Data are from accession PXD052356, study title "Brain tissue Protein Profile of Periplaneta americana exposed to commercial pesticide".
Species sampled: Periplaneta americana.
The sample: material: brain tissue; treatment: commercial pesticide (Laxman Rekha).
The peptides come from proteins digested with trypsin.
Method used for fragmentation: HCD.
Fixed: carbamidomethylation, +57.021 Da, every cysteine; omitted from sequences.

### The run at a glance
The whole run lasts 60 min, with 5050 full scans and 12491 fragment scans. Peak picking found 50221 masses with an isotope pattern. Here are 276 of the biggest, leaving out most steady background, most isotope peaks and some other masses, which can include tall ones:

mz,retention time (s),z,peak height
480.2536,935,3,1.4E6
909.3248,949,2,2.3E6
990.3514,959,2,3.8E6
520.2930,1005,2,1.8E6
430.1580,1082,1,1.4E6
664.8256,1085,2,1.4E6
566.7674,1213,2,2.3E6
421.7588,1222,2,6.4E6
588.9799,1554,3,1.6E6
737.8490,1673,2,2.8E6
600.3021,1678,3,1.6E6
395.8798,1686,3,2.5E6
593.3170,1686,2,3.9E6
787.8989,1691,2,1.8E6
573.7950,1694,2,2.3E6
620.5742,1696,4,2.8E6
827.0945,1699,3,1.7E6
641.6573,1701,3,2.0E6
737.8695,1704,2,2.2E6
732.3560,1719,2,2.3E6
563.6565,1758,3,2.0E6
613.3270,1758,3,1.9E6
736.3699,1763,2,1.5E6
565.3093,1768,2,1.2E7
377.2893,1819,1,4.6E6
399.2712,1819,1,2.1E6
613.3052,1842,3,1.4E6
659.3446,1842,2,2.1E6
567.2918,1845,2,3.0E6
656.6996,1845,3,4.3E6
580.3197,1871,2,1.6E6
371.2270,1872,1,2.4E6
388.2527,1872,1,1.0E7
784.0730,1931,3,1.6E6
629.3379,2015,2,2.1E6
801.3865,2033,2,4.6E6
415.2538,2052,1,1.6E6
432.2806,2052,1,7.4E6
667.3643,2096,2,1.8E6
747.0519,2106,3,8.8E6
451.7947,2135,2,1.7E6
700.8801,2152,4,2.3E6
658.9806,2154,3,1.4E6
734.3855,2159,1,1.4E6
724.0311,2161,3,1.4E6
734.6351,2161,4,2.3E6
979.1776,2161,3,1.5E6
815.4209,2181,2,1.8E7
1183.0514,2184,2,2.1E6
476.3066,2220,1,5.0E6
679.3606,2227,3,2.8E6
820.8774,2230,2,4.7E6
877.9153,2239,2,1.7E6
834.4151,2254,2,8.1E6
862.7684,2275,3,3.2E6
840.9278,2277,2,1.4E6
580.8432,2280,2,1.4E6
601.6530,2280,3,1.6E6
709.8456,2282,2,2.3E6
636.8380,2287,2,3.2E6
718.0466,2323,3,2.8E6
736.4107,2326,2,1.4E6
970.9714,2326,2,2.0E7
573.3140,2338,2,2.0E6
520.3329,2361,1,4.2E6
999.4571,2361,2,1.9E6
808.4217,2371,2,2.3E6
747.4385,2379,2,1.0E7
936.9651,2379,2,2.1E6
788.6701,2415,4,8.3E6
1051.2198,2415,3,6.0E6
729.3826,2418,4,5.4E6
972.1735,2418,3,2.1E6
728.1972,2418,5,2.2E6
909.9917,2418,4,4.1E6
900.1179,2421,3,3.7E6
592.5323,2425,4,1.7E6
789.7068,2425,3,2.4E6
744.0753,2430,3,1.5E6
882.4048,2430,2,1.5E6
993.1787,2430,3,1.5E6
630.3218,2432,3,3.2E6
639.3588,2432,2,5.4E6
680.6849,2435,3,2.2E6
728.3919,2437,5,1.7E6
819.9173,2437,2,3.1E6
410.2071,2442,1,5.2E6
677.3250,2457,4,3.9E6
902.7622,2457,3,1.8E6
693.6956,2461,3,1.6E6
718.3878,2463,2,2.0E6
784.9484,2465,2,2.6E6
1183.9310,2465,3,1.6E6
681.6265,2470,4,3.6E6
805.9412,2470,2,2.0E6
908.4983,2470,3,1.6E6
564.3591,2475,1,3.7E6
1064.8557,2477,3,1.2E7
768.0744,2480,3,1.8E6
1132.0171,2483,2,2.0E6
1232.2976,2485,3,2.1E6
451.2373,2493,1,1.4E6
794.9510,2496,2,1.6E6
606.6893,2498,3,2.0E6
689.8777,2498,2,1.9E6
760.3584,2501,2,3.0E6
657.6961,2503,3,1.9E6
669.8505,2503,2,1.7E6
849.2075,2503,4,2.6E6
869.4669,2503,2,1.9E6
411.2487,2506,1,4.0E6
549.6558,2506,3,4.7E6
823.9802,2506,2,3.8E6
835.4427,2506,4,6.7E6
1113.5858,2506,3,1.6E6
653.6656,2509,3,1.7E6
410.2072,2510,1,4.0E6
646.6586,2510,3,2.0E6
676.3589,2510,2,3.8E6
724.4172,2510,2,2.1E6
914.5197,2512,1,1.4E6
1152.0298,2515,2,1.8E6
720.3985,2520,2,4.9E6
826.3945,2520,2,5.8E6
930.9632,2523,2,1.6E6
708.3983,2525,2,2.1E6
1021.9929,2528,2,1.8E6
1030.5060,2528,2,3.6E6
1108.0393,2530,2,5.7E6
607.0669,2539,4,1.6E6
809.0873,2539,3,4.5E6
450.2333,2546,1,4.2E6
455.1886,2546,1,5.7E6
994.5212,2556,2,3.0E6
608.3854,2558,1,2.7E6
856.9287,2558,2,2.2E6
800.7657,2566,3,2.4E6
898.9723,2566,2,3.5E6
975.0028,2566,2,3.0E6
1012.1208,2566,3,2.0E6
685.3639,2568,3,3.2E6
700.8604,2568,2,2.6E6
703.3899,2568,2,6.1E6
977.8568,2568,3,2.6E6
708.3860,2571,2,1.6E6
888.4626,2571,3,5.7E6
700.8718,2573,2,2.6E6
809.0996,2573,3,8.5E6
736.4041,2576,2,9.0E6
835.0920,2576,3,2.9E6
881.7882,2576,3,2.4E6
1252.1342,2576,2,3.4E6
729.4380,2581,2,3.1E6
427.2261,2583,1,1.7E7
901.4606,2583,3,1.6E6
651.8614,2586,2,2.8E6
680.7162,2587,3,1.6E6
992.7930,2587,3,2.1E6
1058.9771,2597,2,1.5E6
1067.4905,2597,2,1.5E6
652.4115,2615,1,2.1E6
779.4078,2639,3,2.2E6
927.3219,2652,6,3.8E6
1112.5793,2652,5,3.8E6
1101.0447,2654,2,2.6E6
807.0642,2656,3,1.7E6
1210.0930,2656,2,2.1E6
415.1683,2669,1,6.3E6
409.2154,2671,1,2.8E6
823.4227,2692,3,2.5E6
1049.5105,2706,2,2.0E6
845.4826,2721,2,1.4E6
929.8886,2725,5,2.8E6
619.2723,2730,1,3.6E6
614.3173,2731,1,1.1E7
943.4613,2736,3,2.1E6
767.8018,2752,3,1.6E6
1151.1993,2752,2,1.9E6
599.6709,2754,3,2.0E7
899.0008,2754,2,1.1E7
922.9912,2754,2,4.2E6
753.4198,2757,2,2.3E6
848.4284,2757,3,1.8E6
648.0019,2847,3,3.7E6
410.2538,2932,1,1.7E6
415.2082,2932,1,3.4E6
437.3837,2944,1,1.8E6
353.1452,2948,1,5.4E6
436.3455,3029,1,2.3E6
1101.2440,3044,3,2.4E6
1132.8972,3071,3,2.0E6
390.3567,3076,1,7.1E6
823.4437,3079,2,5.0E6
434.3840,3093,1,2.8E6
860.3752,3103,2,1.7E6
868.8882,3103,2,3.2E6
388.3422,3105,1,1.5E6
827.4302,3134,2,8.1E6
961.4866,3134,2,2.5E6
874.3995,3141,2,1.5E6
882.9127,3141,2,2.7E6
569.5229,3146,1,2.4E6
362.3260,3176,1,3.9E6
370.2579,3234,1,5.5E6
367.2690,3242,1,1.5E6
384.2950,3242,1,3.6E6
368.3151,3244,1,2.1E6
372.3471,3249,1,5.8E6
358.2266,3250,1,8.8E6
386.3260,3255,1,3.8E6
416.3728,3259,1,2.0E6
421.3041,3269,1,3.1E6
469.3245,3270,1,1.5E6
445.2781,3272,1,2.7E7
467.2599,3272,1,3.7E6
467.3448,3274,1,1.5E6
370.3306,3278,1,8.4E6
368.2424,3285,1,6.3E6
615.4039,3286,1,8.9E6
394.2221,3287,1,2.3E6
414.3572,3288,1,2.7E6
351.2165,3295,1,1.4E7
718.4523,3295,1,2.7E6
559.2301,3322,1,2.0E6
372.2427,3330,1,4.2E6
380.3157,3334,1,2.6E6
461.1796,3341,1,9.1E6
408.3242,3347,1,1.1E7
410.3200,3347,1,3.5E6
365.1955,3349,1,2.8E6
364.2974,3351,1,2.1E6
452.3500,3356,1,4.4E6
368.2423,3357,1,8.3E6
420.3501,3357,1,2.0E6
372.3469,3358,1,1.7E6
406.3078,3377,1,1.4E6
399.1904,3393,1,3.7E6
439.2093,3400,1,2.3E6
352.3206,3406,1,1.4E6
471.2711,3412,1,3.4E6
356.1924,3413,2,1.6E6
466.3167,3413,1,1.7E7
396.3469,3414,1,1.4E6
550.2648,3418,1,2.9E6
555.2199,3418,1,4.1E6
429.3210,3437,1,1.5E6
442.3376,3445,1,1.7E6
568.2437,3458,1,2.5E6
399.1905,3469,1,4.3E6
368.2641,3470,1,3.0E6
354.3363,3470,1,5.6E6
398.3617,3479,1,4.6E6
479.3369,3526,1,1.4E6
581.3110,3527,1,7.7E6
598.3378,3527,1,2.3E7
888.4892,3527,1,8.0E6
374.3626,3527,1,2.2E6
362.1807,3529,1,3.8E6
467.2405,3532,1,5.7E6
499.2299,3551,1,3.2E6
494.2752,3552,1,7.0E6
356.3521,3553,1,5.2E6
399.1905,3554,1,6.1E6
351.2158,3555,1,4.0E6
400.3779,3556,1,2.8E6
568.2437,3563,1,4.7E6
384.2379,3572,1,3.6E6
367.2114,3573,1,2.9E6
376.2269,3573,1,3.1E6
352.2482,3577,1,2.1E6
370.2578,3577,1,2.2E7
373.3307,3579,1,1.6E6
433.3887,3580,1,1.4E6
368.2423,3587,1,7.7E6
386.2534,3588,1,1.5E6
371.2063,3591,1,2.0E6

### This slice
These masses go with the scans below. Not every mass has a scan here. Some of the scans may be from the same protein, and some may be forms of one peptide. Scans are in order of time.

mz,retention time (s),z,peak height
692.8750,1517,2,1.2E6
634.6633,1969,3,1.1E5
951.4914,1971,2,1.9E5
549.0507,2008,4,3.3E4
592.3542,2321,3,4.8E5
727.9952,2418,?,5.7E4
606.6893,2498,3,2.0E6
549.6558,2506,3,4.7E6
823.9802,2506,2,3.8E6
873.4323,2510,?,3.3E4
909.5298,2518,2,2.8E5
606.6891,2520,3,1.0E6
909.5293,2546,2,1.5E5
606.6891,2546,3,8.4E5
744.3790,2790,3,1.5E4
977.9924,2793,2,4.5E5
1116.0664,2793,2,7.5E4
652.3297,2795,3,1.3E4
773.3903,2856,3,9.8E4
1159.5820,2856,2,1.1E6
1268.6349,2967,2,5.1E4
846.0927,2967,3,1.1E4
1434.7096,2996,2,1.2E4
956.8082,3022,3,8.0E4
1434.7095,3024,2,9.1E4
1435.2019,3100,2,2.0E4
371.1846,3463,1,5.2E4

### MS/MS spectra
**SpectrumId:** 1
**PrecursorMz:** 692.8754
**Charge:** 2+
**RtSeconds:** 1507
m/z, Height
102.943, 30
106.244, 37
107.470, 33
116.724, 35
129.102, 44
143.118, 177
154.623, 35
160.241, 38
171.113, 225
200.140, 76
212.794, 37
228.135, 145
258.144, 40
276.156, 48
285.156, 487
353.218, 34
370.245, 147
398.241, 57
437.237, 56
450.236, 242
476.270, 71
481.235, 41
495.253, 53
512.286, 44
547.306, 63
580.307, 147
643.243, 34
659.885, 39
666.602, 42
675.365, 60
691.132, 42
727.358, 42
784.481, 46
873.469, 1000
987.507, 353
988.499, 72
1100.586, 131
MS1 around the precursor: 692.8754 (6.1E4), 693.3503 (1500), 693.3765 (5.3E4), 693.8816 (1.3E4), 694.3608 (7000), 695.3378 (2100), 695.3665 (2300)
Call: GLNLNPTQATVEK (99%)
Source protein: Myosin light chain alkali (G8XWV3)
Interpreted peaks:
  276.156 y2
  476.270 y4
  547.306 y5
  675.365 y6
  873.469 y8
  437.237 y8 2+
  987.507 y9
  1100.586 y10
  171.113 b2
  285.156 b3
  398.241 b4
  512.286 b5
  129.102 y1-H2O
  258.144 y2-H2O
  495.253 b5-NH3
  143.118 a2
  370.245 a4
  200.140 internal LN-CO
  228.135 internal LN

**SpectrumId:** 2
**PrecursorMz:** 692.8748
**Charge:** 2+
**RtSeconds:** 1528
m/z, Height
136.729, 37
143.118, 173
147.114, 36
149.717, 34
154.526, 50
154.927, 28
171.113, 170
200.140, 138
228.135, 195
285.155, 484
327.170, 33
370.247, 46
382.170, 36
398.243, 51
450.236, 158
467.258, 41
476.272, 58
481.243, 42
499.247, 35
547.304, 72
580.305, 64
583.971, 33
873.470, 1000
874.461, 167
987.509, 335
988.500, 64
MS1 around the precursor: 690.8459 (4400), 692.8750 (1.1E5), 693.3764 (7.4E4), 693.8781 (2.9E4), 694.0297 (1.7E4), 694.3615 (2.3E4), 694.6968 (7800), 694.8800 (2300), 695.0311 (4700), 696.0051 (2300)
Same precursor as scan 1 and at about the same time. Shared peaks include that scan's b2, b3, b4, y4, y5, y8 and y9.
Call: GLNLNPTQATVEK (99%)
Source protein: Myosin light chain alkali (G8XWV3)
Interpreted peaks:
  147.114 y1
  476.272 y4
  547.304 y5
  873.470 y8
  987.509 y9
  171.113 b2
  285.155 b3
  398.243 b4
  143.118 a2
  370.247 a4
  200.140 internal LN-CO
  228.135 internal LN

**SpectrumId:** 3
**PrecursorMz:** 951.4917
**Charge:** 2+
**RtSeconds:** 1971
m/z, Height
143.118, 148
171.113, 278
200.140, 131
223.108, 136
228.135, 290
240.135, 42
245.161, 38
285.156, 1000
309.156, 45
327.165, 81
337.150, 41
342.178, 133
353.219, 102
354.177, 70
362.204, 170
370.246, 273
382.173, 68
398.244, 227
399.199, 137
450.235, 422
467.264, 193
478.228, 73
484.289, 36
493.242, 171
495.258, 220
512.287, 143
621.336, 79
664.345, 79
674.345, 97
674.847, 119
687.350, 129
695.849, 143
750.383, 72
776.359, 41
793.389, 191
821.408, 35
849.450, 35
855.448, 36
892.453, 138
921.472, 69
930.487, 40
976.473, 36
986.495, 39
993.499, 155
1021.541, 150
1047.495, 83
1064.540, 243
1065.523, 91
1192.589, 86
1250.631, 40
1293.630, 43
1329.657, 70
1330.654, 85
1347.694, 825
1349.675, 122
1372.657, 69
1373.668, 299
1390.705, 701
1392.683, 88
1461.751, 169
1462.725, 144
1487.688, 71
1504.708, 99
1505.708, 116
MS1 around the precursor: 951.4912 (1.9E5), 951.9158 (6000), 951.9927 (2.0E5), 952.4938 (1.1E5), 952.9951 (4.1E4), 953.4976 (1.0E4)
Compared with scan 1, the neutral mass is about 517.23 Da heavier. Shared peaks include scan 1's b2, b3, b4 and b5. Moved by the same mass: that scan's y2 to 793.389 (y7 here), y4 to 993.499 (y9 here), y5 to 1064.540 (y10 here), y6 to 1192.589 (y11 here), y8 to 1390.705 (y13 here).
Call: GLNLNPTQATVEK(carb)MGGTK (90%)
Source protein: Myosin light chain alkali (G8XWV3)
Interpreted peaks:
  362.204 y4
  493.242 y5
  664.345 y6
  793.389 y7
  892.453 y8
  993.499 y9
  1064.540 y10
  1192.589 y11
  1293.630 y12
  1390.705 y13
  695.849 y13 2+
  171.113 b2
  285.156 b3
  398.244 b4
  512.287 b5
  776.359 y7-NH3
  976.473 y9-NH3
  1047.495 y10-NH3
  1373.668 y13-NH3
  687.350 y13-NH3 2+
  1487.688 y14-NH3
  495.258 b5-NH3
  821.408 b8-NH3
  143.118 a2
  370.246 a4
  484.289 a5
  200.140 internal LN-CO
  228.135 internal LN
  309.156 internal PTQ-H2O
  327.165 internal PTQ
  342.178 internal NLN

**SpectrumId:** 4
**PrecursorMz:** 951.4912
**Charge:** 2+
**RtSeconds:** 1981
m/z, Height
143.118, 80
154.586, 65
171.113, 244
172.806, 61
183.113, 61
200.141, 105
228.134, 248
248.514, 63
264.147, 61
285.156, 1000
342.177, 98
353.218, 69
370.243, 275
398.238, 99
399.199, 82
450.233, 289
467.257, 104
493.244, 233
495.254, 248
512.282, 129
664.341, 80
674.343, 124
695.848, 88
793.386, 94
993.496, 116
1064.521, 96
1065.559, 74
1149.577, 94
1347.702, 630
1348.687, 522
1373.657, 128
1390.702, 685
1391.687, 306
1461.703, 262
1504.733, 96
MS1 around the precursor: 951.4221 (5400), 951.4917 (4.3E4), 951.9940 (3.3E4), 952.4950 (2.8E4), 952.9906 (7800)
Same precursor as scan 3 and at about the same time. The peaks in common include that scan's b5, y5, y6, y7, y9, y10, y13 and y13 2+.
Call: GLNLNPTQATVEK(carb)MGGTK (90%)
Source protein: Myosin light chain alkali (G8XWV3)
Interpreted peaks:
  493.244 y5
  664.341 y6
  793.386 y7
  993.496 y9
  1064.521 y10
  1390.702 y13
  695.848 y13 2+
  1504.733 y14
  171.113 b2
  285.156 b3
  398.238 b4
  512.282 b5
  1373.657 y13-NH3
  495.254 b5-NH3
  143.118 a2
  370.243 a4
  200.141 internal LN-CO
  228.134 internal LN
  342.177 internal NLN

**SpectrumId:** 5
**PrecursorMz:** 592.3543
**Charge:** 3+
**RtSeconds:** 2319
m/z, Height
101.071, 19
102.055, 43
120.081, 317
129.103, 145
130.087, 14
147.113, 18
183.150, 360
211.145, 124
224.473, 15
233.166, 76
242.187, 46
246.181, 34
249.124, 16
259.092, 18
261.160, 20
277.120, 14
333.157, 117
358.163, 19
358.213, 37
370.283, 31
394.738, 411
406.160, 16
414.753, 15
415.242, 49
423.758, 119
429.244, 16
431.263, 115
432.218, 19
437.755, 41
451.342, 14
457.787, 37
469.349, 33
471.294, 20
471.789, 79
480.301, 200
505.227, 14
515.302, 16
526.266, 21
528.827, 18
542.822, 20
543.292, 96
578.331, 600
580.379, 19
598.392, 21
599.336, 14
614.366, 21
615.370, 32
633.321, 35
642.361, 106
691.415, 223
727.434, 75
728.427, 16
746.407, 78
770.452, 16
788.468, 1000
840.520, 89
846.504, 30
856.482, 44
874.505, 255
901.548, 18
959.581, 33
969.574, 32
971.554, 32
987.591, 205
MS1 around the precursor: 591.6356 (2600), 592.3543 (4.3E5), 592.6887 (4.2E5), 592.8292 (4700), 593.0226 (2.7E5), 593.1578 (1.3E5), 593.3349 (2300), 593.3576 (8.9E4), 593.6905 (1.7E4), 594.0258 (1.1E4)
Call: KLKVEEFLPIFGQVK (99%)
Source protein: Myosin light chain alkali (G8XWV3)
Interpreted peaks:
  147.113 y1
  246.181 y2
  431.263 y4
  578.331 y5
  691.415 y6
  788.468 y7
  394.738 y7 2+
  901.548 y8
  242.187 b2
  370.283 b3
  469.349 b4
  598.392 b5
  727.434 b6
  874.505 b7
  437.755 b7 2+
  987.591 b8
  542.822 b9 2+
  129.103 y1-H2O
  130.087 y1-NH3
  451.342 b4-H2O
  580.379 b5-H2O
  429.244 b7-NH3 2+
  969.574 b8-H2O
  846.504 a7
  183.150 internal LP-CO
  211.145 internal LP
  233.166 internal FL-CO
  249.124 internal EF-CO
  259.092 internal EE
  261.160 internal FL
  277.120 internal EF
  333.157 internal FGQ
  358.163 internal VEE
  358.213 internal FLP
  406.160 internal EEF
  471.294 internal FLPI
  505.227 internal VEEF
  543.292 internal PIFGQ
  642.361 internal PIFGQV
  101.071 imm Q
  102.055 imm E
  120.081 imm F

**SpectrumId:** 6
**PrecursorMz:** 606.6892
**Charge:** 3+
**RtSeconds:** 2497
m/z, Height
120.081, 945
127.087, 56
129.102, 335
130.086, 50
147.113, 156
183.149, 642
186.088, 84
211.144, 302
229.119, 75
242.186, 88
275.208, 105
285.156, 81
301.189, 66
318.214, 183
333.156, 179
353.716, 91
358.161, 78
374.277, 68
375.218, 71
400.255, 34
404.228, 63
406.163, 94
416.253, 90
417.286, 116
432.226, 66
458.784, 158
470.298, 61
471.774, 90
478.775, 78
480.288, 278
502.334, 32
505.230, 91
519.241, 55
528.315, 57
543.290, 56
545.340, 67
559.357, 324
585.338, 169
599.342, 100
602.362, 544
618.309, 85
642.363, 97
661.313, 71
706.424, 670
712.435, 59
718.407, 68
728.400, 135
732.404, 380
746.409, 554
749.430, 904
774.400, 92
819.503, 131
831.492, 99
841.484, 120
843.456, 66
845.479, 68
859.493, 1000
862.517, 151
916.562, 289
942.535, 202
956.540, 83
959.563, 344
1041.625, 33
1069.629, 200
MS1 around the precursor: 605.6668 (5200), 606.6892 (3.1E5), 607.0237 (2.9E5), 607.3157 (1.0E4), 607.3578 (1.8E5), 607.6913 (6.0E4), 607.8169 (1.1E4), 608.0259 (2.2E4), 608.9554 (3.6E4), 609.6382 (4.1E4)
Call: LKVEEFLPIFGQVK(carb)K (90%)
Source protein: Myosin light chain alkali (G8XWV3)
Interpreted peaks:
  147.113 y1
  318.214 y2
  417.286 y3
  545.340 y4
  602.362 y5
  749.430 y6
  375.218 y6 2+
  862.517 y7
  959.563 y8
  480.288 y8 2+
  242.186 b2
  470.298 b4
  599.342 b5
  746.409 b6
  859.493 b7
  956.540 b8
  478.775 b8 2+
  1069.629 b9
  129.102 y1-H2O
  130.086 y1-NH3
  301.189 y2-NH3
  400.255 y3-NH3
  528.315 y4-NH3
  585.338 y5-NH3
  732.404 y6-NH3
  942.535 y8-NH3
  471.774 y8-NH3 2+
  728.400 b6-H2O
  841.484 b7-H2O
  831.492 a7
  183.149 internal LP-CO
  186.088 internal GQ
  211.144 internal LP
  229.119 internal VE
  285.156 internal GQV
  333.156 internal FGQ
  358.161 internal VEE
  406.163 internal EEF
  432.226 internal FGQV
  505.230 internal VEEF
  519.241 internal EEFL
  543.290 internal PIFGQ
  642.363 internal PIFGQV
  120.081 imm F

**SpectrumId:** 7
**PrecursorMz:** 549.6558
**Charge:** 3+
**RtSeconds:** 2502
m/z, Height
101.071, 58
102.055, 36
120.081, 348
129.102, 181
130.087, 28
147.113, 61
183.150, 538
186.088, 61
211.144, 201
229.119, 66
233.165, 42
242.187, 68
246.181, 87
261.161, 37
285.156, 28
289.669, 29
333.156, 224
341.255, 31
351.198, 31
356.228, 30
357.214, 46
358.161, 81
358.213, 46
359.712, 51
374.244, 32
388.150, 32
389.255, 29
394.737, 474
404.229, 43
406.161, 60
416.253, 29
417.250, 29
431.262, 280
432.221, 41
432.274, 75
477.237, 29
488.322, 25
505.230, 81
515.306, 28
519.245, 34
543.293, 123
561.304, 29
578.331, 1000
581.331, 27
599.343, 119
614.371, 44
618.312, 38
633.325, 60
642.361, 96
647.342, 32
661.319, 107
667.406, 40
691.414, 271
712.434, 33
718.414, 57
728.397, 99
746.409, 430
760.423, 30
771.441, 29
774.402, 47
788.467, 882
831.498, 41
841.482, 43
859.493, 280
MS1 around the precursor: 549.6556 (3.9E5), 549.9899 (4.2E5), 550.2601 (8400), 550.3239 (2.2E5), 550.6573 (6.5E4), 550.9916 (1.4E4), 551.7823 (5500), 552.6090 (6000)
Against scan 5, this peptide measures about 128.10 Da lighter. Shared peaks include that scan's y1, y2, y4, y5, y6, y7 and y7 2+. Shifted by that mass: that scan's b3 to 242.187 (b2 here), b4 to 341.255 (b3 here), b6 to 599.343 (b5 here), b7 to 746.409 (b6 here), b8 to 859.493 (b7 here).
Call: LKVEEFLPIFGQVK (99%)
Source protein: Myosin light chain alkali (G8XWV3)
Interpreted peaks:
  147.113 y1
  246.181 y2
  374.244 y3
  431.262 y4
  578.331 y5
  289.669 y5 2+
  691.414 y6
  788.467 y7
  394.737 y7 2+
  242.187 b2
  341.255 b3
  599.343 b5
  746.409 b6
  859.493 b7
  129.102 y1-H2O
  130.087 y1-NH3
  356.228 y3-H2O
  357.214 y3-NH3
  561.304 y5-NH3
  771.441 y7-NH3
  581.331 b5-H2O
  728.397 b6-H2O
  841.482 b7-H2O
  718.414 a6
  831.498 a7
  183.150 internal LP-CO
  186.088 internal GQ
  211.144 internal LP
  229.119 internal VE
  233.165 internal FL-CO
  261.161 internal FL
  285.156 internal GQV
  333.156 internal FGQ
  358.161 internal VEE
  358.213 internal FLP
  388.150 internal EEF-H2O
  406.161 internal EEF
  432.221 internal FGQV
  505.230 internal VEEF
  519.245 internal EEFL
  543.293 internal PIFGQ
  642.361 internal PIFGQV
  101.071 imm Q
  102.055 imm E
  120.081 imm F

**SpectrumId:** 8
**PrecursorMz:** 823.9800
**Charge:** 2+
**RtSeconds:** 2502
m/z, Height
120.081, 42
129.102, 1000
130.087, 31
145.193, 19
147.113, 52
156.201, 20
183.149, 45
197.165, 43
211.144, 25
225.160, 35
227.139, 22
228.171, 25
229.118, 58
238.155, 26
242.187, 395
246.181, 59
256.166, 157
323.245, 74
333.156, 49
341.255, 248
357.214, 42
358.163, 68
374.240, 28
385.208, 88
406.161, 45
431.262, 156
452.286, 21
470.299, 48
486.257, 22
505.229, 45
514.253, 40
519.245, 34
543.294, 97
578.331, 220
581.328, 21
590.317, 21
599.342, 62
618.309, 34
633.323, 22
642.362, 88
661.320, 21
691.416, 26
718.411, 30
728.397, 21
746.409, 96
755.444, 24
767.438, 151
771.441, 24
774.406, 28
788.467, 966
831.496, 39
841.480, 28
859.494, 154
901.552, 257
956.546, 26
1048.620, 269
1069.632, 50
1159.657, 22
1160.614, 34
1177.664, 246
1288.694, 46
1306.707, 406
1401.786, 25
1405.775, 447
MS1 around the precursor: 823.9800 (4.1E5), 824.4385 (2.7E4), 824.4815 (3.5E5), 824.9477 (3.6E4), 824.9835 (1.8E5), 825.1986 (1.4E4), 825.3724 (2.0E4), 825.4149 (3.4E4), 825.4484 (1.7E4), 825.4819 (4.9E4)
Same neutral mass as scan 7, in a different charge state and at about the same time. Recurring here: scan 7's b7, y1, y2, y3, y4, y5, y6 and y7.
Call: LKVEEFLPIFGQVK (99%)
Source protein: Myosin light chain alkali (G8XWV3)
Interpreted peaks:
  147.113 y1
  246.181 y2
  374.240 y3
  431.262 y4
  578.331 y5
  691.416 y6
  788.467 y7
  901.552 y8
  1048.620 y9
  1177.664 y10
  1306.707 y11
  1405.775 y12
  767.438 y13 2+
  242.187 b2
  341.255 b3
  470.299 b4
  599.342 b5
  746.409 b6
  859.494 b7
  956.546 b8
  1069.632 b9
  1401.786 b12
  129.102 y1-H2O
  130.087 y1-NH3
  228.171 y2-H2O
  357.214 y3-NH3
  771.441 y7-NH3
  1159.657 y10-H2O
  1288.694 y11-H2O
  225.160 b2-NH3
  323.245 b3-H2O
  452.286 b4-H2O
  581.328 b5-H2O
  728.397 b6-H2O
  841.480 b7-H2O
  718.411 a6
  831.496 a7
  183.149 internal LP-CO
  211.144 internal LP
  229.118 internal VE
  333.156 internal FGQ
  358.163 internal VEE
  406.161 internal EEF
  486.257 internal KVEE
  505.229 internal VEEF
  519.245 internal EEFL
  543.294 internal PIFGQ
  642.362 internal PIFGQV
  120.081 imm F

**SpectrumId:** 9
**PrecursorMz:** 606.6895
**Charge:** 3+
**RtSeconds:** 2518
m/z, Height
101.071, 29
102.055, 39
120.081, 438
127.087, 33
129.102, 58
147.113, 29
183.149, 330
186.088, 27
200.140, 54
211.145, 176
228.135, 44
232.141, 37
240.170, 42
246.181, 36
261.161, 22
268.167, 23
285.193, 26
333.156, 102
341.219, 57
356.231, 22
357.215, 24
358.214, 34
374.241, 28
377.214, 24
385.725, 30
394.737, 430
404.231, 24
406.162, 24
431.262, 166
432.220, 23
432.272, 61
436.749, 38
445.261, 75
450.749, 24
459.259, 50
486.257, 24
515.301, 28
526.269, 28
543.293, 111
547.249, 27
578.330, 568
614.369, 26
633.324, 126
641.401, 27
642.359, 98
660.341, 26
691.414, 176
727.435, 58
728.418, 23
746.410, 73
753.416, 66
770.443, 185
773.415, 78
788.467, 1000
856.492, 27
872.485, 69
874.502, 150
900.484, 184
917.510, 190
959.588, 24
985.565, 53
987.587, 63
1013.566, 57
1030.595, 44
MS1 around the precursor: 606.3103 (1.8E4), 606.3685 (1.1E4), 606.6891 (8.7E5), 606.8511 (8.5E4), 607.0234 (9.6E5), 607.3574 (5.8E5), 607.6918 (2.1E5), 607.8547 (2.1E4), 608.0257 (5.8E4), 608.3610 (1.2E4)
Compared with scan 5, this peptide measures about 43.01 Da heavier. The peaks in common include that scan's y1, y2, y4, y5, y6, y7 and y7 2+. Shifted by that mass, divided by the ion's charge: scan 5's b2 to 285.193, b5 to 641.401, b6 to 770.443, b7 to 917.510, b7 2+ to 459.259.
Call: K(carb)LKVEEFLPIFGQVK (80%) or other (20%)
Source protein: Myosin light chain alkali (G8XWV3), if the peptide is right
Interpreted peaks:
  147.113 y1
  246.181 y2
  374.241 y3
  431.262 y4
  578.330 y5
  691.414 y6
  788.467 y7
  394.737 y7 2+
  285.193 b2
  641.401 b5
  770.443 b6
  385.725 b6 2+
  917.510 b7
  459.259 b7 2+
  1030.595 b8
  129.102 y1-H2O
  356.231 y3-H2O
  357.215 y3-NH3
  268.167 b2-NH3
  753.416 b6-NH3
  377.214 b6-NH3 2+
  900.484 b7-NH3
  450.749 b7-NH3 2+
  1013.566 b8-NH3
  183.149 internal LP-CO
  186.088 internal GQ
  200.140 internal QV-CO
  211.145 internal LP
  228.135 internal QV
  261.161 internal FL
  333.156 internal FGQ
  358.214 internal FLP
  406.162 internal EEF
  486.257 internal KVEE
  543.293 internal PIFGQ
  642.359 internal PIFGQV
  101.071 imm Q
  102.055 imm E
  120.081 imm F

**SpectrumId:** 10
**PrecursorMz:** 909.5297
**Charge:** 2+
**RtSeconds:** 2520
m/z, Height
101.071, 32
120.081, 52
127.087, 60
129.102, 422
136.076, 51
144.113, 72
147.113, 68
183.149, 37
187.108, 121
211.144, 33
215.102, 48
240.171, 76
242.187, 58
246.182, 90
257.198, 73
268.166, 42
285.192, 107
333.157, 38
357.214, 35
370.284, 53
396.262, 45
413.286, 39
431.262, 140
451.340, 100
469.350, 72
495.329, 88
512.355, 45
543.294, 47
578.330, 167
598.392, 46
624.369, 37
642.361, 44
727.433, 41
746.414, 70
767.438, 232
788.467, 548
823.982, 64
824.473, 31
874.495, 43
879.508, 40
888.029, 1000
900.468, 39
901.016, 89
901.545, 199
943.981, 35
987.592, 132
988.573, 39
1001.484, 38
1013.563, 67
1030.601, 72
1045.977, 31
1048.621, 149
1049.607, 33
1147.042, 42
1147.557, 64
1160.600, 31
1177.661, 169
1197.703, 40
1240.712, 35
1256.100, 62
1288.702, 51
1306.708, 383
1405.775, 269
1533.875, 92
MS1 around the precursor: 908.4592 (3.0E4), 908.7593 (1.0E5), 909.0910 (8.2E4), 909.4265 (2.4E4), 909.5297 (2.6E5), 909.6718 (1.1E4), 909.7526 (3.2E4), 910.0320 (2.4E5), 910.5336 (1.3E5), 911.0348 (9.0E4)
Call: none found

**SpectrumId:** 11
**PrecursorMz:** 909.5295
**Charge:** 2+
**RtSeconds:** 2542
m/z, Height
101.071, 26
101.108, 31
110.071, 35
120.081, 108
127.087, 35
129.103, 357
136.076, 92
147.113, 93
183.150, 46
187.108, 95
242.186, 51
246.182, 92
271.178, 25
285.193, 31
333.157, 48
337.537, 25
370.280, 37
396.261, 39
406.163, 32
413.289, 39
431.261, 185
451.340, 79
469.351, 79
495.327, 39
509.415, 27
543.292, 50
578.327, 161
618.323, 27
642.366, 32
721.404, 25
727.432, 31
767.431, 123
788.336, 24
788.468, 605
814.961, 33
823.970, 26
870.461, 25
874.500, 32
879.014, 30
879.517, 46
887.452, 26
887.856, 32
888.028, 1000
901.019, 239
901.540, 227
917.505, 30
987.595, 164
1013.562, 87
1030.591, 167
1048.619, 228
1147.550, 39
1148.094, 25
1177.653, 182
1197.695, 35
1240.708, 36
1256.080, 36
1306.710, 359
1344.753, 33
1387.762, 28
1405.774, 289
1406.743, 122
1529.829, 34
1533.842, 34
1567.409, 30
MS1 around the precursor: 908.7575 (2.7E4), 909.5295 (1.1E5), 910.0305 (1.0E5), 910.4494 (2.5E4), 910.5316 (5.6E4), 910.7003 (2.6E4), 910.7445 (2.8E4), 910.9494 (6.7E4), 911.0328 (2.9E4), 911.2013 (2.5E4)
Compared with scan 5, this peptide measures about 43.00 Da heavier. The peaks in common include that scan's y1, y2, y4, y5, y7 and y8. Shifted by that mass: that scan's b2 to 285.193, b3 to 413.289, b7 to 917.505, b8 to 1030.591.
Call: K(carb)LKVEEFLPIFGQVK (85%) or KLK(carb)VEEFLPIFGQVK (5%)
The fragments leave the site open.
Source protein: Myosin light chain alkali (G8XWV3)
Interpreted peaks (first sequence):
  147.113 y1
  246.182 y2
  431.261 y4
  578.327 y5
  788.468 y7
  901.540 y8
  1048.619 y9
  1177.653 y10
  1306.710 y11
  1405.774 y12
  1533.842 y13
  767.431 y13 2+
  823.970 y14 2+
  285.193 b2
  413.289 b3
  917.505 b7
  1030.591 b8
  1240.708 b10
  129.103 y1-H2O
  1387.762 y12-H2O
  814.961 y14-H2O 2+
  396.261 b3-NH3
  495.327 b4-NH3
  1013.562 b8-NH3
  901.019 precursor-NH3 2+
  242.186 internal LK
  333.157 internal FGQ
  406.163 internal EEF
  543.292 internal PIFGQ
  101.071 imm Q
  101.108 imm K
  120.081 imm F

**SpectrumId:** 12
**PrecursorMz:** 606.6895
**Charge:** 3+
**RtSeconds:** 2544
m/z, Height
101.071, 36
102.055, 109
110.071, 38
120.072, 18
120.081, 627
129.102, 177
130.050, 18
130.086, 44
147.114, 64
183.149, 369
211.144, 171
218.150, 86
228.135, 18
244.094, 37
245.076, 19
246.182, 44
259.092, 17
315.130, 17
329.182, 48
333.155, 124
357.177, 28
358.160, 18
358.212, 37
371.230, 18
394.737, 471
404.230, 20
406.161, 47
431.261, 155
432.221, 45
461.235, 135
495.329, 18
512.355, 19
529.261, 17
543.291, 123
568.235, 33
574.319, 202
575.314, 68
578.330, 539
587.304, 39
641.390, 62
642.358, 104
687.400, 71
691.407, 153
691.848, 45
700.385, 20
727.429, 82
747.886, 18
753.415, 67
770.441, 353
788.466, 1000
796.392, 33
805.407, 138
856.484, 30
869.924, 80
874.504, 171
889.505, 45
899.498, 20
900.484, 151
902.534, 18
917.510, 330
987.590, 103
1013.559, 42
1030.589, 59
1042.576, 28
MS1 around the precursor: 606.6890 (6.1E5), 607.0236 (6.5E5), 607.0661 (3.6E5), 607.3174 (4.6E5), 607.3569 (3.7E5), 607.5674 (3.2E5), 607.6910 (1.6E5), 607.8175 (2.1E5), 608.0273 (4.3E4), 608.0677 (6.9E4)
Call: KLK(carb)VEEFLPIFGQVK (45%) or K(carb)LKVEEFLPIFGQVK (40%)
The fragments leave the site open.
Source protein: Myosin light chain alkali (G8XWV3)
Interpreted peaks (first sequence):
  147.114 y1
  246.182 y2
  431.261 y4
  578.330 y5
  691.407 y6
  788.466 y7
  394.737 y7 2+
  512.355 b4
  770.441 b6
  917.510 b7
  1030.589 b8
  129.102 y1-H2O
  130.086 y1-NH3
  495.329 b4-NH3
  753.415 b6-NH3
  899.498 b7-H2O
  900.484 b7-NH3
  1013.559 b8-NH3
  183.149 internal LP-CO
  211.144 internal LP
  228.135 internal QV
  259.092 internal EE
  333.155 internal FGQ
  358.160 internal VEE
  358.212 internal FLP
  406.161 internal EEF
  432.221 internal FGQV
  529.261 internal K(carb)VEE
  543.291 internal PIFGQ
  642.358 internal PIFGQV
  101.071 imm Q
  102.055 imm E
  120.081 imm F

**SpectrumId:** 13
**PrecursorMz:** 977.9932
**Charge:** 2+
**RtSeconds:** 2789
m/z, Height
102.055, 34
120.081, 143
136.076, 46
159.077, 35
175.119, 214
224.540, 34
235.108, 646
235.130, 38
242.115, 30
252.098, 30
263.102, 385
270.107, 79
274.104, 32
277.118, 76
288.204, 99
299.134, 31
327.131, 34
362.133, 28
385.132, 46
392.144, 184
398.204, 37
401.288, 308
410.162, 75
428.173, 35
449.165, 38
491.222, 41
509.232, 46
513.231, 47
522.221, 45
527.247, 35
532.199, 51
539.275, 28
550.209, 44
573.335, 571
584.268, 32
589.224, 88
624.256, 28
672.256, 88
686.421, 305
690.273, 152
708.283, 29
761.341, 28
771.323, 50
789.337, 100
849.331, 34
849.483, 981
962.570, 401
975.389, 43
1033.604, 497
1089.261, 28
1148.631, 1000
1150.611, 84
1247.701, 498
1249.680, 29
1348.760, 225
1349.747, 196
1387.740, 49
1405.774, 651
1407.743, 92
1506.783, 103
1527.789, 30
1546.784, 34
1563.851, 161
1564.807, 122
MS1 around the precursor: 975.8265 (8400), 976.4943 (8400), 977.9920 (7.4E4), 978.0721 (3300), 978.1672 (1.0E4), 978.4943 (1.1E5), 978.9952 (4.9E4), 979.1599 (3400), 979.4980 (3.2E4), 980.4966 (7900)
Call: DFEGTGTVDAIYLGDILR (99%)
Source protein: Myosin light chain alkali (G8XWV3)
Interpreted peaks:
  175.119 y1
  288.204 y2
  401.288 y3
  573.335 y5
  686.421 y6
  849.483 y7
  962.570 y8
  1033.604 y9
  1148.631 y10
  1247.701 y11
  1348.760 y12
  1405.774 y13
  1563.851 y15
  263.102 b2
  392.144 b3
  449.165 b4
  550.209 b5
  708.283 b7
  532.199 b5-H2O
  589.224 b6-H2O
  690.273 b7-H2O
  789.337 b8-H2O
  235.108 a2
  522.221 a5
  159.077 internal GT
  277.118 internal FE
  102.055 imm E
  120.081 imm F
  136.076 imm Y

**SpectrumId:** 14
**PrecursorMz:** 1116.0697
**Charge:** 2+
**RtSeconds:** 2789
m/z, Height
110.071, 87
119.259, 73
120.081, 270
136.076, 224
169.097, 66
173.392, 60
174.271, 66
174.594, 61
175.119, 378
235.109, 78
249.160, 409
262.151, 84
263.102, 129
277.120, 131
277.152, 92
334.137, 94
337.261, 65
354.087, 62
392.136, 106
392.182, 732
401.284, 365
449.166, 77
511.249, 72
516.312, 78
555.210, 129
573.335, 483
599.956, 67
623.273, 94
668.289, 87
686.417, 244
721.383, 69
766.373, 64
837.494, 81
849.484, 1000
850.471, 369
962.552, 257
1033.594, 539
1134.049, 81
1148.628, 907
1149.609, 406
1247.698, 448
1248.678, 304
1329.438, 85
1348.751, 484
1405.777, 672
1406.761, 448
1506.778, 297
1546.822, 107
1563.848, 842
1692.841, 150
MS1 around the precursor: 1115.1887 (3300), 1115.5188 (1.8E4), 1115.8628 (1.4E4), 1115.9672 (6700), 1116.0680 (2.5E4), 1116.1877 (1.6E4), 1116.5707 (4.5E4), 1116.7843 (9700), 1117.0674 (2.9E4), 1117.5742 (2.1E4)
Relative to scan 13, this peptide measures about 276.15 Da heavier. The two peak together, so the shorter may have broken off the longer in the ion source. The peaks in common include scan 13's y7, y8, y9, y10, y11, y12, y13 and y15. Moved by the same mass: scan 13's b3 to 668.289 (b5 here).
Call: IYDFEGTGTVDAIYLGDILR (99%)
Source protein: Myosin light chain alkali (G8XWV3)
Interpreted peaks:
  175.119 y1
  401.284 y3
  516.312 y4
  573.335 y5
  686.417 y6
  849.484 y7
  962.552 y8
  1033.594 y9
  1148.628 y10
  1247.698 y11
  1348.751 y12
  1405.777 y13
  1563.848 y15
  277.152 b2
  392.182 b3
  668.289 b5
  1546.822 y15-NH3
  249.160 a2
  235.109 internal DF-CO
  263.102 internal DF
  334.137 internal FEG
  449.166 internal DFEG
  555.210 internal YDFE
  120.081 imm F
  136.076 imm Y

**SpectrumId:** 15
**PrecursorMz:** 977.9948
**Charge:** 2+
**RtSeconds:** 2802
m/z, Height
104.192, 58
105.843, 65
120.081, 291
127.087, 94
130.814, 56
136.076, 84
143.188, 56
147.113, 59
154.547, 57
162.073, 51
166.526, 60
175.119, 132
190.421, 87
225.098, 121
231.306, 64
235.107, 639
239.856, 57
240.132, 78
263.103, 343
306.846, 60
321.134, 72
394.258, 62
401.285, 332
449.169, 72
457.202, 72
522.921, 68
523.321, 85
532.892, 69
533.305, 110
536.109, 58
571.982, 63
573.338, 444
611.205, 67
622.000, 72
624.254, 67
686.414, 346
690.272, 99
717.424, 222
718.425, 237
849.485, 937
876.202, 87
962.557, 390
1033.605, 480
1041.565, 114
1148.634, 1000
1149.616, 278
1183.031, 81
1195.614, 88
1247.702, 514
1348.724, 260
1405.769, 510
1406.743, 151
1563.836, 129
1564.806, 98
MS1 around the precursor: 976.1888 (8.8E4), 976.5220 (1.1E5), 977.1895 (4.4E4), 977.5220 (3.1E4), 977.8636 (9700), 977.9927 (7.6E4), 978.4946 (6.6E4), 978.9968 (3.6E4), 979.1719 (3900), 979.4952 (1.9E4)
Same precursor as scan 13 and at about the same time. Recurring here: scan 13's y6, y7, y8, y9, y10, y11, y13 and y15.
Call: DFEGTGTVDAIYLGDILR (99%)
Source protein: Myosin light chain alkali (G8XWV3)
Interpreted peaks:
  175.119 y1
  401.285 y3
  573.338 y5
  686.414 y6
  849.485 y7
  962.557 y8
  1033.605 y9
  1148.634 y10
  1247.702 y11
  1405.769 y13
  1563.836 y15
  263.103 b2
  449.169 b4
  690.272 b7-H2O
  235.107 a2
  120.081 imm F
  136.076 imm Y

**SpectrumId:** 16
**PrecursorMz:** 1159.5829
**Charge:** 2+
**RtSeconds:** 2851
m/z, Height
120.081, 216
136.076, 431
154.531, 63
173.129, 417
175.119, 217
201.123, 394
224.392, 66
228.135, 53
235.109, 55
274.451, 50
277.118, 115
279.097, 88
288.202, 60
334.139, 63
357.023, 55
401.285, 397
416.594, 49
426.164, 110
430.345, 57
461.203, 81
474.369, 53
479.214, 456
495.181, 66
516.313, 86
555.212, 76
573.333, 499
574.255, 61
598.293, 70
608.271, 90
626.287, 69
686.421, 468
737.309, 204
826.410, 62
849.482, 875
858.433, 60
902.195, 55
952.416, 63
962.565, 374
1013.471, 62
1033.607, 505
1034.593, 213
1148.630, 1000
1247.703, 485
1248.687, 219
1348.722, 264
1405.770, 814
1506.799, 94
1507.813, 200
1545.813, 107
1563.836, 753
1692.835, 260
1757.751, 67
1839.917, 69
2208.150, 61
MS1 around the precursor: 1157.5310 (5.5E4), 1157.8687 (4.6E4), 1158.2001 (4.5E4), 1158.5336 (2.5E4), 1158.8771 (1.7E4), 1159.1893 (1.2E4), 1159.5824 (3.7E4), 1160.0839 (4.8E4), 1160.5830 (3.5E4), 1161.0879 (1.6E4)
Compared with scan 14, this peptide measures about 87.03 Da heavier. The peaks in common include scan 14's y7, y8, y9, y10, y11, y12, y13 and y15. Moved by the same mass: that scan's b3 to 479.214 (b4 here).
Call: SIYDFEGTGTVDAIYLGDILR (99%)
Source protein: Myosin light chain alkali (G8XWV3)
Interpreted peaks:
  175.119 y1
  288.202 y2
  401.285 y3
  516.313 y4
  573.333 y5
  686.421 y6
  849.482 y7
  962.565 y8
  1033.607 y9
  1148.630 y10
  1247.703 y11
  1348.722 y12
  1405.770 y13
  1506.799 y14
  1563.836 y15
  1839.917 y17
  201.123 b2
  479.214 b4
  626.287 b5
  1545.813 y15-H2O
  461.203 b4-H2O
  608.271 b5-H2O
  737.309 b6-H2O
  952.416 b9-H2O
  173.129 a2
  277.118 internal FE
  279.097 internal YD
  334.139 internal FEG
  426.164 internal YDF
  120.081 imm F
  136.076 imm Y

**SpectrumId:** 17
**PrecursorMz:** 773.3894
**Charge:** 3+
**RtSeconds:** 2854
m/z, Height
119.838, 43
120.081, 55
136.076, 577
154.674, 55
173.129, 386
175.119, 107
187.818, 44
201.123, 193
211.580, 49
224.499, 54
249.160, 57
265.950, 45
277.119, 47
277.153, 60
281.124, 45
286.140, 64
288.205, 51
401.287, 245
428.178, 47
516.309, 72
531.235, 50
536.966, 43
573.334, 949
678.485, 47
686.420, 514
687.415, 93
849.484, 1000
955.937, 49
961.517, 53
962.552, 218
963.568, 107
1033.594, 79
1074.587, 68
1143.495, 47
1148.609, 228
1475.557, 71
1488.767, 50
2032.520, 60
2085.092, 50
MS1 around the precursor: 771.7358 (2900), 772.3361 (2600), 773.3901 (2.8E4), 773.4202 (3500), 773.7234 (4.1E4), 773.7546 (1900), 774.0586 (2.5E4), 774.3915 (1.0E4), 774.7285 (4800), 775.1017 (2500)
Same neutral mass as scan 16, in a different charge state and at about the same time. Shared peaks include scan 16's y2, y3, y4, y5, y6, y7, y8 and y9.
Call: SIYDFEGTGTVDAIYLGDILR (99%)
Source protein: Myosin light chain alkali (G8XWV3)
Interpreted peaks:
  175.119 y1
  288.205 y2
  401.287 y3
  516.309 y4
  573.334 y5
  686.420 y6
  849.484 y7
  962.552 y8
  1033.594 y9
  201.123 b2
  173.129 a2
  249.160 internal IY-CO
  277.119 internal FE
  277.153 internal IY
  286.140 internal VDA
  120.081 imm F
  136.076 imm Y

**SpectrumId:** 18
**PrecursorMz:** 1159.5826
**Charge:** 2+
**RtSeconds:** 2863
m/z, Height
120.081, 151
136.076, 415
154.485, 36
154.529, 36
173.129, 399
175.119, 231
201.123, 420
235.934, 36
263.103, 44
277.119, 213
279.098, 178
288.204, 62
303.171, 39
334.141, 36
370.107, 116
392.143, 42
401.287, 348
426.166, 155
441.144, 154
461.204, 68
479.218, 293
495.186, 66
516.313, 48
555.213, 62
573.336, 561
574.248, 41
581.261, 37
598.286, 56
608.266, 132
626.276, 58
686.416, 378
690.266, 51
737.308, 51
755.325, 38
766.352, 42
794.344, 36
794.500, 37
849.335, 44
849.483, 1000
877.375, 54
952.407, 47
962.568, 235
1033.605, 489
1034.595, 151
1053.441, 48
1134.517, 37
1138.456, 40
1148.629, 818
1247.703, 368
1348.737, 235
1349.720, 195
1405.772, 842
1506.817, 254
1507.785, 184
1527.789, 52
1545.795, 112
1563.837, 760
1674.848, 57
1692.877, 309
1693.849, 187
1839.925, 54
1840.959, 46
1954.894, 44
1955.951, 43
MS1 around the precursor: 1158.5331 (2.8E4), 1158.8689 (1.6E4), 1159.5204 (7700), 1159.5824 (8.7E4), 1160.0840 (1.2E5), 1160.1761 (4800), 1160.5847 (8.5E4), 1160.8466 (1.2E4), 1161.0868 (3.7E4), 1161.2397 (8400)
The same precursor as scan 16 and at about the same time. Shared peaks include scan 16's y8, y9, y10, y11, y12, y13, y14 and y15.
Call: SIYDFEGTGTVDAIYLGDILR (99%)
Source protein: Myosin light chain alkali (G8XWV3)
Interpreted peaks:
  175.119 y1
  288.204 y2
  401.287 y3
  516.313 y4
  573.336 y5
  686.416 y6
  849.483 y7
  962.568 y8
  1033.605 y9
  1148.629 y10
  1247.703 y11
  1348.737 y12
  1405.772 y13
  1506.817 y14
  1563.837 y15
  1692.877 y16
  201.123 b2
  479.218 b4
  626.276 b5
  755.325 b6
  461.204 b4-H2O
  608.266 b5-H2O
  737.308 b6-H2O
  794.344 b7-H2O
  952.407 b9-H2O
  173.129 a2
  598.286 a5
  263.103 internal DF
  277.119 internal FE
  279.098 internal YD
  334.141 internal FEG
  392.143 internal DFE
  426.166 internal YDF
  555.213 internal YDFE
  120.081 imm F
  136.076 imm Y

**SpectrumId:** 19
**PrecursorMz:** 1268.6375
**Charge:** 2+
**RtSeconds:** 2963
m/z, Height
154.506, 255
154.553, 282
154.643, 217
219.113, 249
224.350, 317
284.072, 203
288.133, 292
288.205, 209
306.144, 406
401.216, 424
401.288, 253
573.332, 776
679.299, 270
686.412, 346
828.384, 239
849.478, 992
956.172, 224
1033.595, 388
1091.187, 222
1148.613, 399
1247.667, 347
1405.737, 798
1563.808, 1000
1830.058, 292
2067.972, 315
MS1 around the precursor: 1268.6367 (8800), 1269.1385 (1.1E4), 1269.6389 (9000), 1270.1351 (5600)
Compared with scan 16, the neutral mass is about 218.11 Da heavier. Recurring here: scan 16's y2, y3, y5, y6, y7, y9, y10 and y15.
Call: AFSIYDFEGTGTVDAIYLGDILR (90%)
Source protein: Myosin light chain alkali (G8XWV3)
Interpreted peaks:
  288.205 y2
  401.288 y3
  573.332 y5
  686.412 y6
  849.478 y7
  1033.595 y9
  1148.613 y10
  1247.667 y11
  1405.737 y13
  1563.808 y15
  219.113 b2
  306.144 b3
  288.133 b3-H2O
  401.216 b4-H2O
  679.299 b6-H2O

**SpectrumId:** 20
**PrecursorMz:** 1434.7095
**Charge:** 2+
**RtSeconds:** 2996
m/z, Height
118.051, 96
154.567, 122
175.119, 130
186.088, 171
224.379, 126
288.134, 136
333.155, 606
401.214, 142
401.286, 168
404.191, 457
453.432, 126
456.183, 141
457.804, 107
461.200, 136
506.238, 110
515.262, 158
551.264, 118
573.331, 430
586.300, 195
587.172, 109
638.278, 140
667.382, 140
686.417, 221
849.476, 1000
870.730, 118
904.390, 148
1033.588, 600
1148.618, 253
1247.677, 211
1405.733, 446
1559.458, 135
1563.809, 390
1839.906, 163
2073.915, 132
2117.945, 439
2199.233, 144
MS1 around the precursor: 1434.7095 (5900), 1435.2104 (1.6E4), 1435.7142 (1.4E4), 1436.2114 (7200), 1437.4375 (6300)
Relative to scan 19, the neutral mass is about 332.14 Da heavier. The peaks in common include that scan's y3, y5, y6, y7, y9, y10, y11 and y15. Shifted by that mass: scan 19's b2 to 551.264 (b5 here).
Call: ANFAFSIYDFEGTGTVDAIYLGDILR (99%)
Source protein: Myosin light chain alkali (G8XWV3)
Interpreted peaks:
  175.119 y1
  401.286 y3
  573.331 y5
  686.417 y6
  849.476 y7
  1033.588 y9
  1148.618 y10
  1247.677 y11
  1563.809 y15
  186.088 b2
  333.155 b3
  404.191 b4
  551.264 b5

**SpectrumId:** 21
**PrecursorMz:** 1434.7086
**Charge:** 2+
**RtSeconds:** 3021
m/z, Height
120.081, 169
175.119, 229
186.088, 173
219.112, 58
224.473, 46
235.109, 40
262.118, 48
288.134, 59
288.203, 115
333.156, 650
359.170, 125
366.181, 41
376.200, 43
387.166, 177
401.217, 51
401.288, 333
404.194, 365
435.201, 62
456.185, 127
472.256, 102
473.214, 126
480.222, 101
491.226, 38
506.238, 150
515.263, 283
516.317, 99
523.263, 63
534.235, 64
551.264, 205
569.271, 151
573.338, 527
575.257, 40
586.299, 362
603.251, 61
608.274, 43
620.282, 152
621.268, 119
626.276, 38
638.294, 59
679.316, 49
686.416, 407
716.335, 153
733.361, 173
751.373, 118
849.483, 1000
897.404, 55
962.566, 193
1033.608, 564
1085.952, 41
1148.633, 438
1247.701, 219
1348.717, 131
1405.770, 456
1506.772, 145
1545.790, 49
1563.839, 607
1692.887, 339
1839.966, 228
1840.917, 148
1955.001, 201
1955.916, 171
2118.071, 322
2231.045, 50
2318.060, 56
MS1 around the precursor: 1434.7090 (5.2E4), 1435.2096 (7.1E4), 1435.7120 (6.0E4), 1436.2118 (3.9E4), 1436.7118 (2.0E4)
Same precursor as scan 20 and at about the same time. Recurring here: scan 20's y3, y5, y6, y7, y9, y10, y11 and y15.
Call: ANFAFSIYDFEGTGTVDAIYLGDILR (99%)
Source protein: Myosin light chain alkali (G8XWV3)
Interpreted peaks:
  175.119 y1
  288.203 y2
  401.288 y3
  516.317 y4
  573.338 y5
  686.416 y6
  849.483 y7
  962.566 y8
  1033.608 y9
  1148.633 y10
  1247.701 y11
  1405.770 y13
  1563.839 y15
  1692.887 y16
  1839.966 y17
  1955.001 y18
  186.088 b2
  333.156 b3
  404.194 b4
  551.264 b5
  638.294 b6
  751.373 b7
  387.166 b4-NH3
  534.235 b5-NH3
  620.282 b6-H2O
  621.268 b6-NH3
  733.361 b7-H2O
  897.404 b8-NH3
  376.200 a4
  523.263 a5
  219.112 internal FA
  235.109 internal FS
  262.118 internal NF
  366.181 internal FAF
  480.222 internal NFAF
  120.081 imm F

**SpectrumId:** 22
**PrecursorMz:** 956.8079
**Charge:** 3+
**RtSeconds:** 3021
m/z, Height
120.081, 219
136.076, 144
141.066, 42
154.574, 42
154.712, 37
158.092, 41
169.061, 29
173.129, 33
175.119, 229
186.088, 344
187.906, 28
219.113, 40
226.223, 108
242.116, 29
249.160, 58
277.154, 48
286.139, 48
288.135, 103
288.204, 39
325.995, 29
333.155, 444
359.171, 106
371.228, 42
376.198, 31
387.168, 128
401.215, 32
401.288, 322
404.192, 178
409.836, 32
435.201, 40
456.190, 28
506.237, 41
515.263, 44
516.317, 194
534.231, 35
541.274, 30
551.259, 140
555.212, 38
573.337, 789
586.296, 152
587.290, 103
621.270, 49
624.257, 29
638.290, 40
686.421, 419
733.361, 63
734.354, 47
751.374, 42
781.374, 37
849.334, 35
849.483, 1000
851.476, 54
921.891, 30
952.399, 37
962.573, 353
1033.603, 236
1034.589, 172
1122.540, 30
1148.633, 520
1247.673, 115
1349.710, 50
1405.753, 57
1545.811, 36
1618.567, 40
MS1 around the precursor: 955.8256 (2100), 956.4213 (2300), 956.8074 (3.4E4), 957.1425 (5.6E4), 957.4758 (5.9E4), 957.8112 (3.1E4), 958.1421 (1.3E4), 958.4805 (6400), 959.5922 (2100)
Same neutral mass as scan 21, at another charge and at about the same time. The peaks in common include scan 21's y4, y5, y6, y7, y8, y9, y10 and y13.
Call: ANFAFSIYDFEGTGTVDAIYLGDILR (98%)
Source protein: Myosin light chain alkali (G8XWV3)
Interpreted peaks:
  175.119 y1
  288.204 y2
  401.288 y3
  516.317 y4
  573.337 y5
  686.421 y6
  849.483 y7
  962.573 y8
  1033.603 y9
  1148.633 y10
  1405.753 y13
  186.088 b2
  333.155 b3
  404.192 b4
  551.259 b5
  638.290 b6
  751.374 b7
  1545.811 y15-H2O
  169.061 b2-NH3
  387.168 b4-NH3
  534.231 b5-NH3
  621.270 b6-NH3
  733.361 b7-H2O
  734.354 b7-NH3
  158.092 a2
  376.198 a4
  219.113 internal FA
  249.160 internal IY-CO
  277.154 internal IY
  286.139 internal VDA
  555.212 internal YDFE
  120.081 imm F
  136.076 imm Y

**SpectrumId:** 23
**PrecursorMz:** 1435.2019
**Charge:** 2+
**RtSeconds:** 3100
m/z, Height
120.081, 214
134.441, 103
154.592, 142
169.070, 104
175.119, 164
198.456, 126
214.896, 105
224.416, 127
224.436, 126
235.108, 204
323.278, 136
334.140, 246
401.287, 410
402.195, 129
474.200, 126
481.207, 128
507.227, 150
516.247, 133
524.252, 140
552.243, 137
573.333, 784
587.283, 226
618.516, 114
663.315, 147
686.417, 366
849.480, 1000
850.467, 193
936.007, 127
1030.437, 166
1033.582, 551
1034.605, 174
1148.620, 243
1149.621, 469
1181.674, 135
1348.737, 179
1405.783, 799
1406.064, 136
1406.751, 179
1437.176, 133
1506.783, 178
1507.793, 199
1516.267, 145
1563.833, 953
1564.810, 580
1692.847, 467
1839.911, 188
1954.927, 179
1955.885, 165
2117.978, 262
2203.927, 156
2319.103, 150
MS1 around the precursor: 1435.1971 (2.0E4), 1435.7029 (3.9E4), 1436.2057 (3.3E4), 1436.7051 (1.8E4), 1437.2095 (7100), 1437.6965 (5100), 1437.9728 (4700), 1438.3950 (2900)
Relative to scan 20, the neutral mass is about 0.98 Da heavier. Shared peaks include that scan's y1, y3, y5, y6, y7, y10 and y15. Shifted by that mass: scan 20's b3 to 334.140, b5 to 552.243.
Call: AN(deam)FAFSIYDFEGTGTVDAIYLGDILR (95%)
Source protein: Myosin light chain alkali (G8XWV3)
Interpreted peaks:
  175.119 y1
  401.287 y3
  573.333 y5
  686.417 y6
  849.480 y7
  1148.620 y10
  1348.737 y12
  1405.783 y13
  1563.833 y15
  1692.847 y16
  334.140 b3
  552.243 b5
  1030.437 b9
  524.252 a5
  235.108 internal FS
  481.207 internal N(deam)FAF
  120.081 imm F

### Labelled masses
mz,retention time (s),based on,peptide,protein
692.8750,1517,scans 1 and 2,GLNLNPTQATVEK,Myosin light chain alkali (G8XWV3)
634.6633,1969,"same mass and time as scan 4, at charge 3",GLNLNPTQATVEK(carb)MGGTK,Myosin light chain alkali (G8XWV3)
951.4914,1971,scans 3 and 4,GLNLNPTQATVEK(carb)MGGTK,Myosin light chain alkali (G8XWV3)
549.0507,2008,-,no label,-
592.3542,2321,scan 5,KLKVEEFLPIFGQVK,Myosin light chain alkali (G8XWV3)
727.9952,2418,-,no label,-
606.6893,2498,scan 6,LKVEEFLPIFGQVK(carb)K,Myosin light chain alkali (G8XWV3)
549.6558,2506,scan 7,LKVEEFLPIFGQVK,Myosin light chain alkali (G8XWV3)
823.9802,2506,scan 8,LKVEEFLPIFGQVK,Myosin light chain alkali (G8XWV3)
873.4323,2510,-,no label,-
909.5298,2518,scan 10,no label,-
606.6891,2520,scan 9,K(carb)LKVEEFLPIFGQVK (uncertain),"Myosin light chain alkali (G8XWV3), if the peptide is right"
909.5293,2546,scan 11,K(carb)LKVEEFLPIFGQVK (site uncertain),Myosin light chain alkali (G8XWV3)
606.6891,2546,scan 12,KLK(carb)VEEFLPIFGQVK (site uncertain),Myosin light chain alkali (G8XWV3)
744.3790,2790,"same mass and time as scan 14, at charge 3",IYDFEGTGTVDAIYLGDILR,Myosin light chain alkali (G8XWV3)
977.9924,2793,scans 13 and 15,DFEGTGTVDAIYLGDILR,Myosin light chain alkali (G8XWV3)
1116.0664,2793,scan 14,IYDFEGTGTVDAIYLGDILR,Myosin light chain alkali (G8XWV3)
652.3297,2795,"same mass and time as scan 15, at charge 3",DFEGTGTVDAIYLGDILR,Myosin light chain alkali (G8XWV3)
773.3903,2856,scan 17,SIYDFEGTGTVDAIYLGDILR,Myosin light chain alkali (G8XWV3)
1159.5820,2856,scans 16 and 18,SIYDFEGTGTVDAIYLGDILR,Myosin light chain alkali (G8XWV3)
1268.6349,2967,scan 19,AFSIYDFEGTGTVDAIYLGDILR,Myosin light chain alkali (G8XWV3)
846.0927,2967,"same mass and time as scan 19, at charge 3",AFSIYDFEGTGTVDAIYLGDILR,Myosin light chain alkali (G8XWV3)
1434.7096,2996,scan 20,ANFAFSIYDFEGTGTVDAIYLGDILR,Myosin light chain alkali (G8XWV3)
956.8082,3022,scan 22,ANFAFSIYDFEGTGTVDAIYLGDILR,Myosin light chain alkali (G8XWV3)
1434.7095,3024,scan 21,ANFAFSIYDFEGTGTVDAIYLGDILR,Myosin light chain alkali (G8XWV3)
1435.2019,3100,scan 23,AN(deam)FAFSIYDFEGTGTVDAIYLGDILR,Myosin light chain alkali (G8XWV3)
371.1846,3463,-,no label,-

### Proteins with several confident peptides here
- Scans 1, 2, 3, 4, 5, 6, 7, 8, 11, 12, 13, 14, 15, 16, 17, 18, 19, 20, 21, 22 and 23: 10 peptides of Myosin light chain alkali (G8XWV3). These scans cover residues 13-56 and 62-77 of its 151 residues. Scan 9 may belong here too.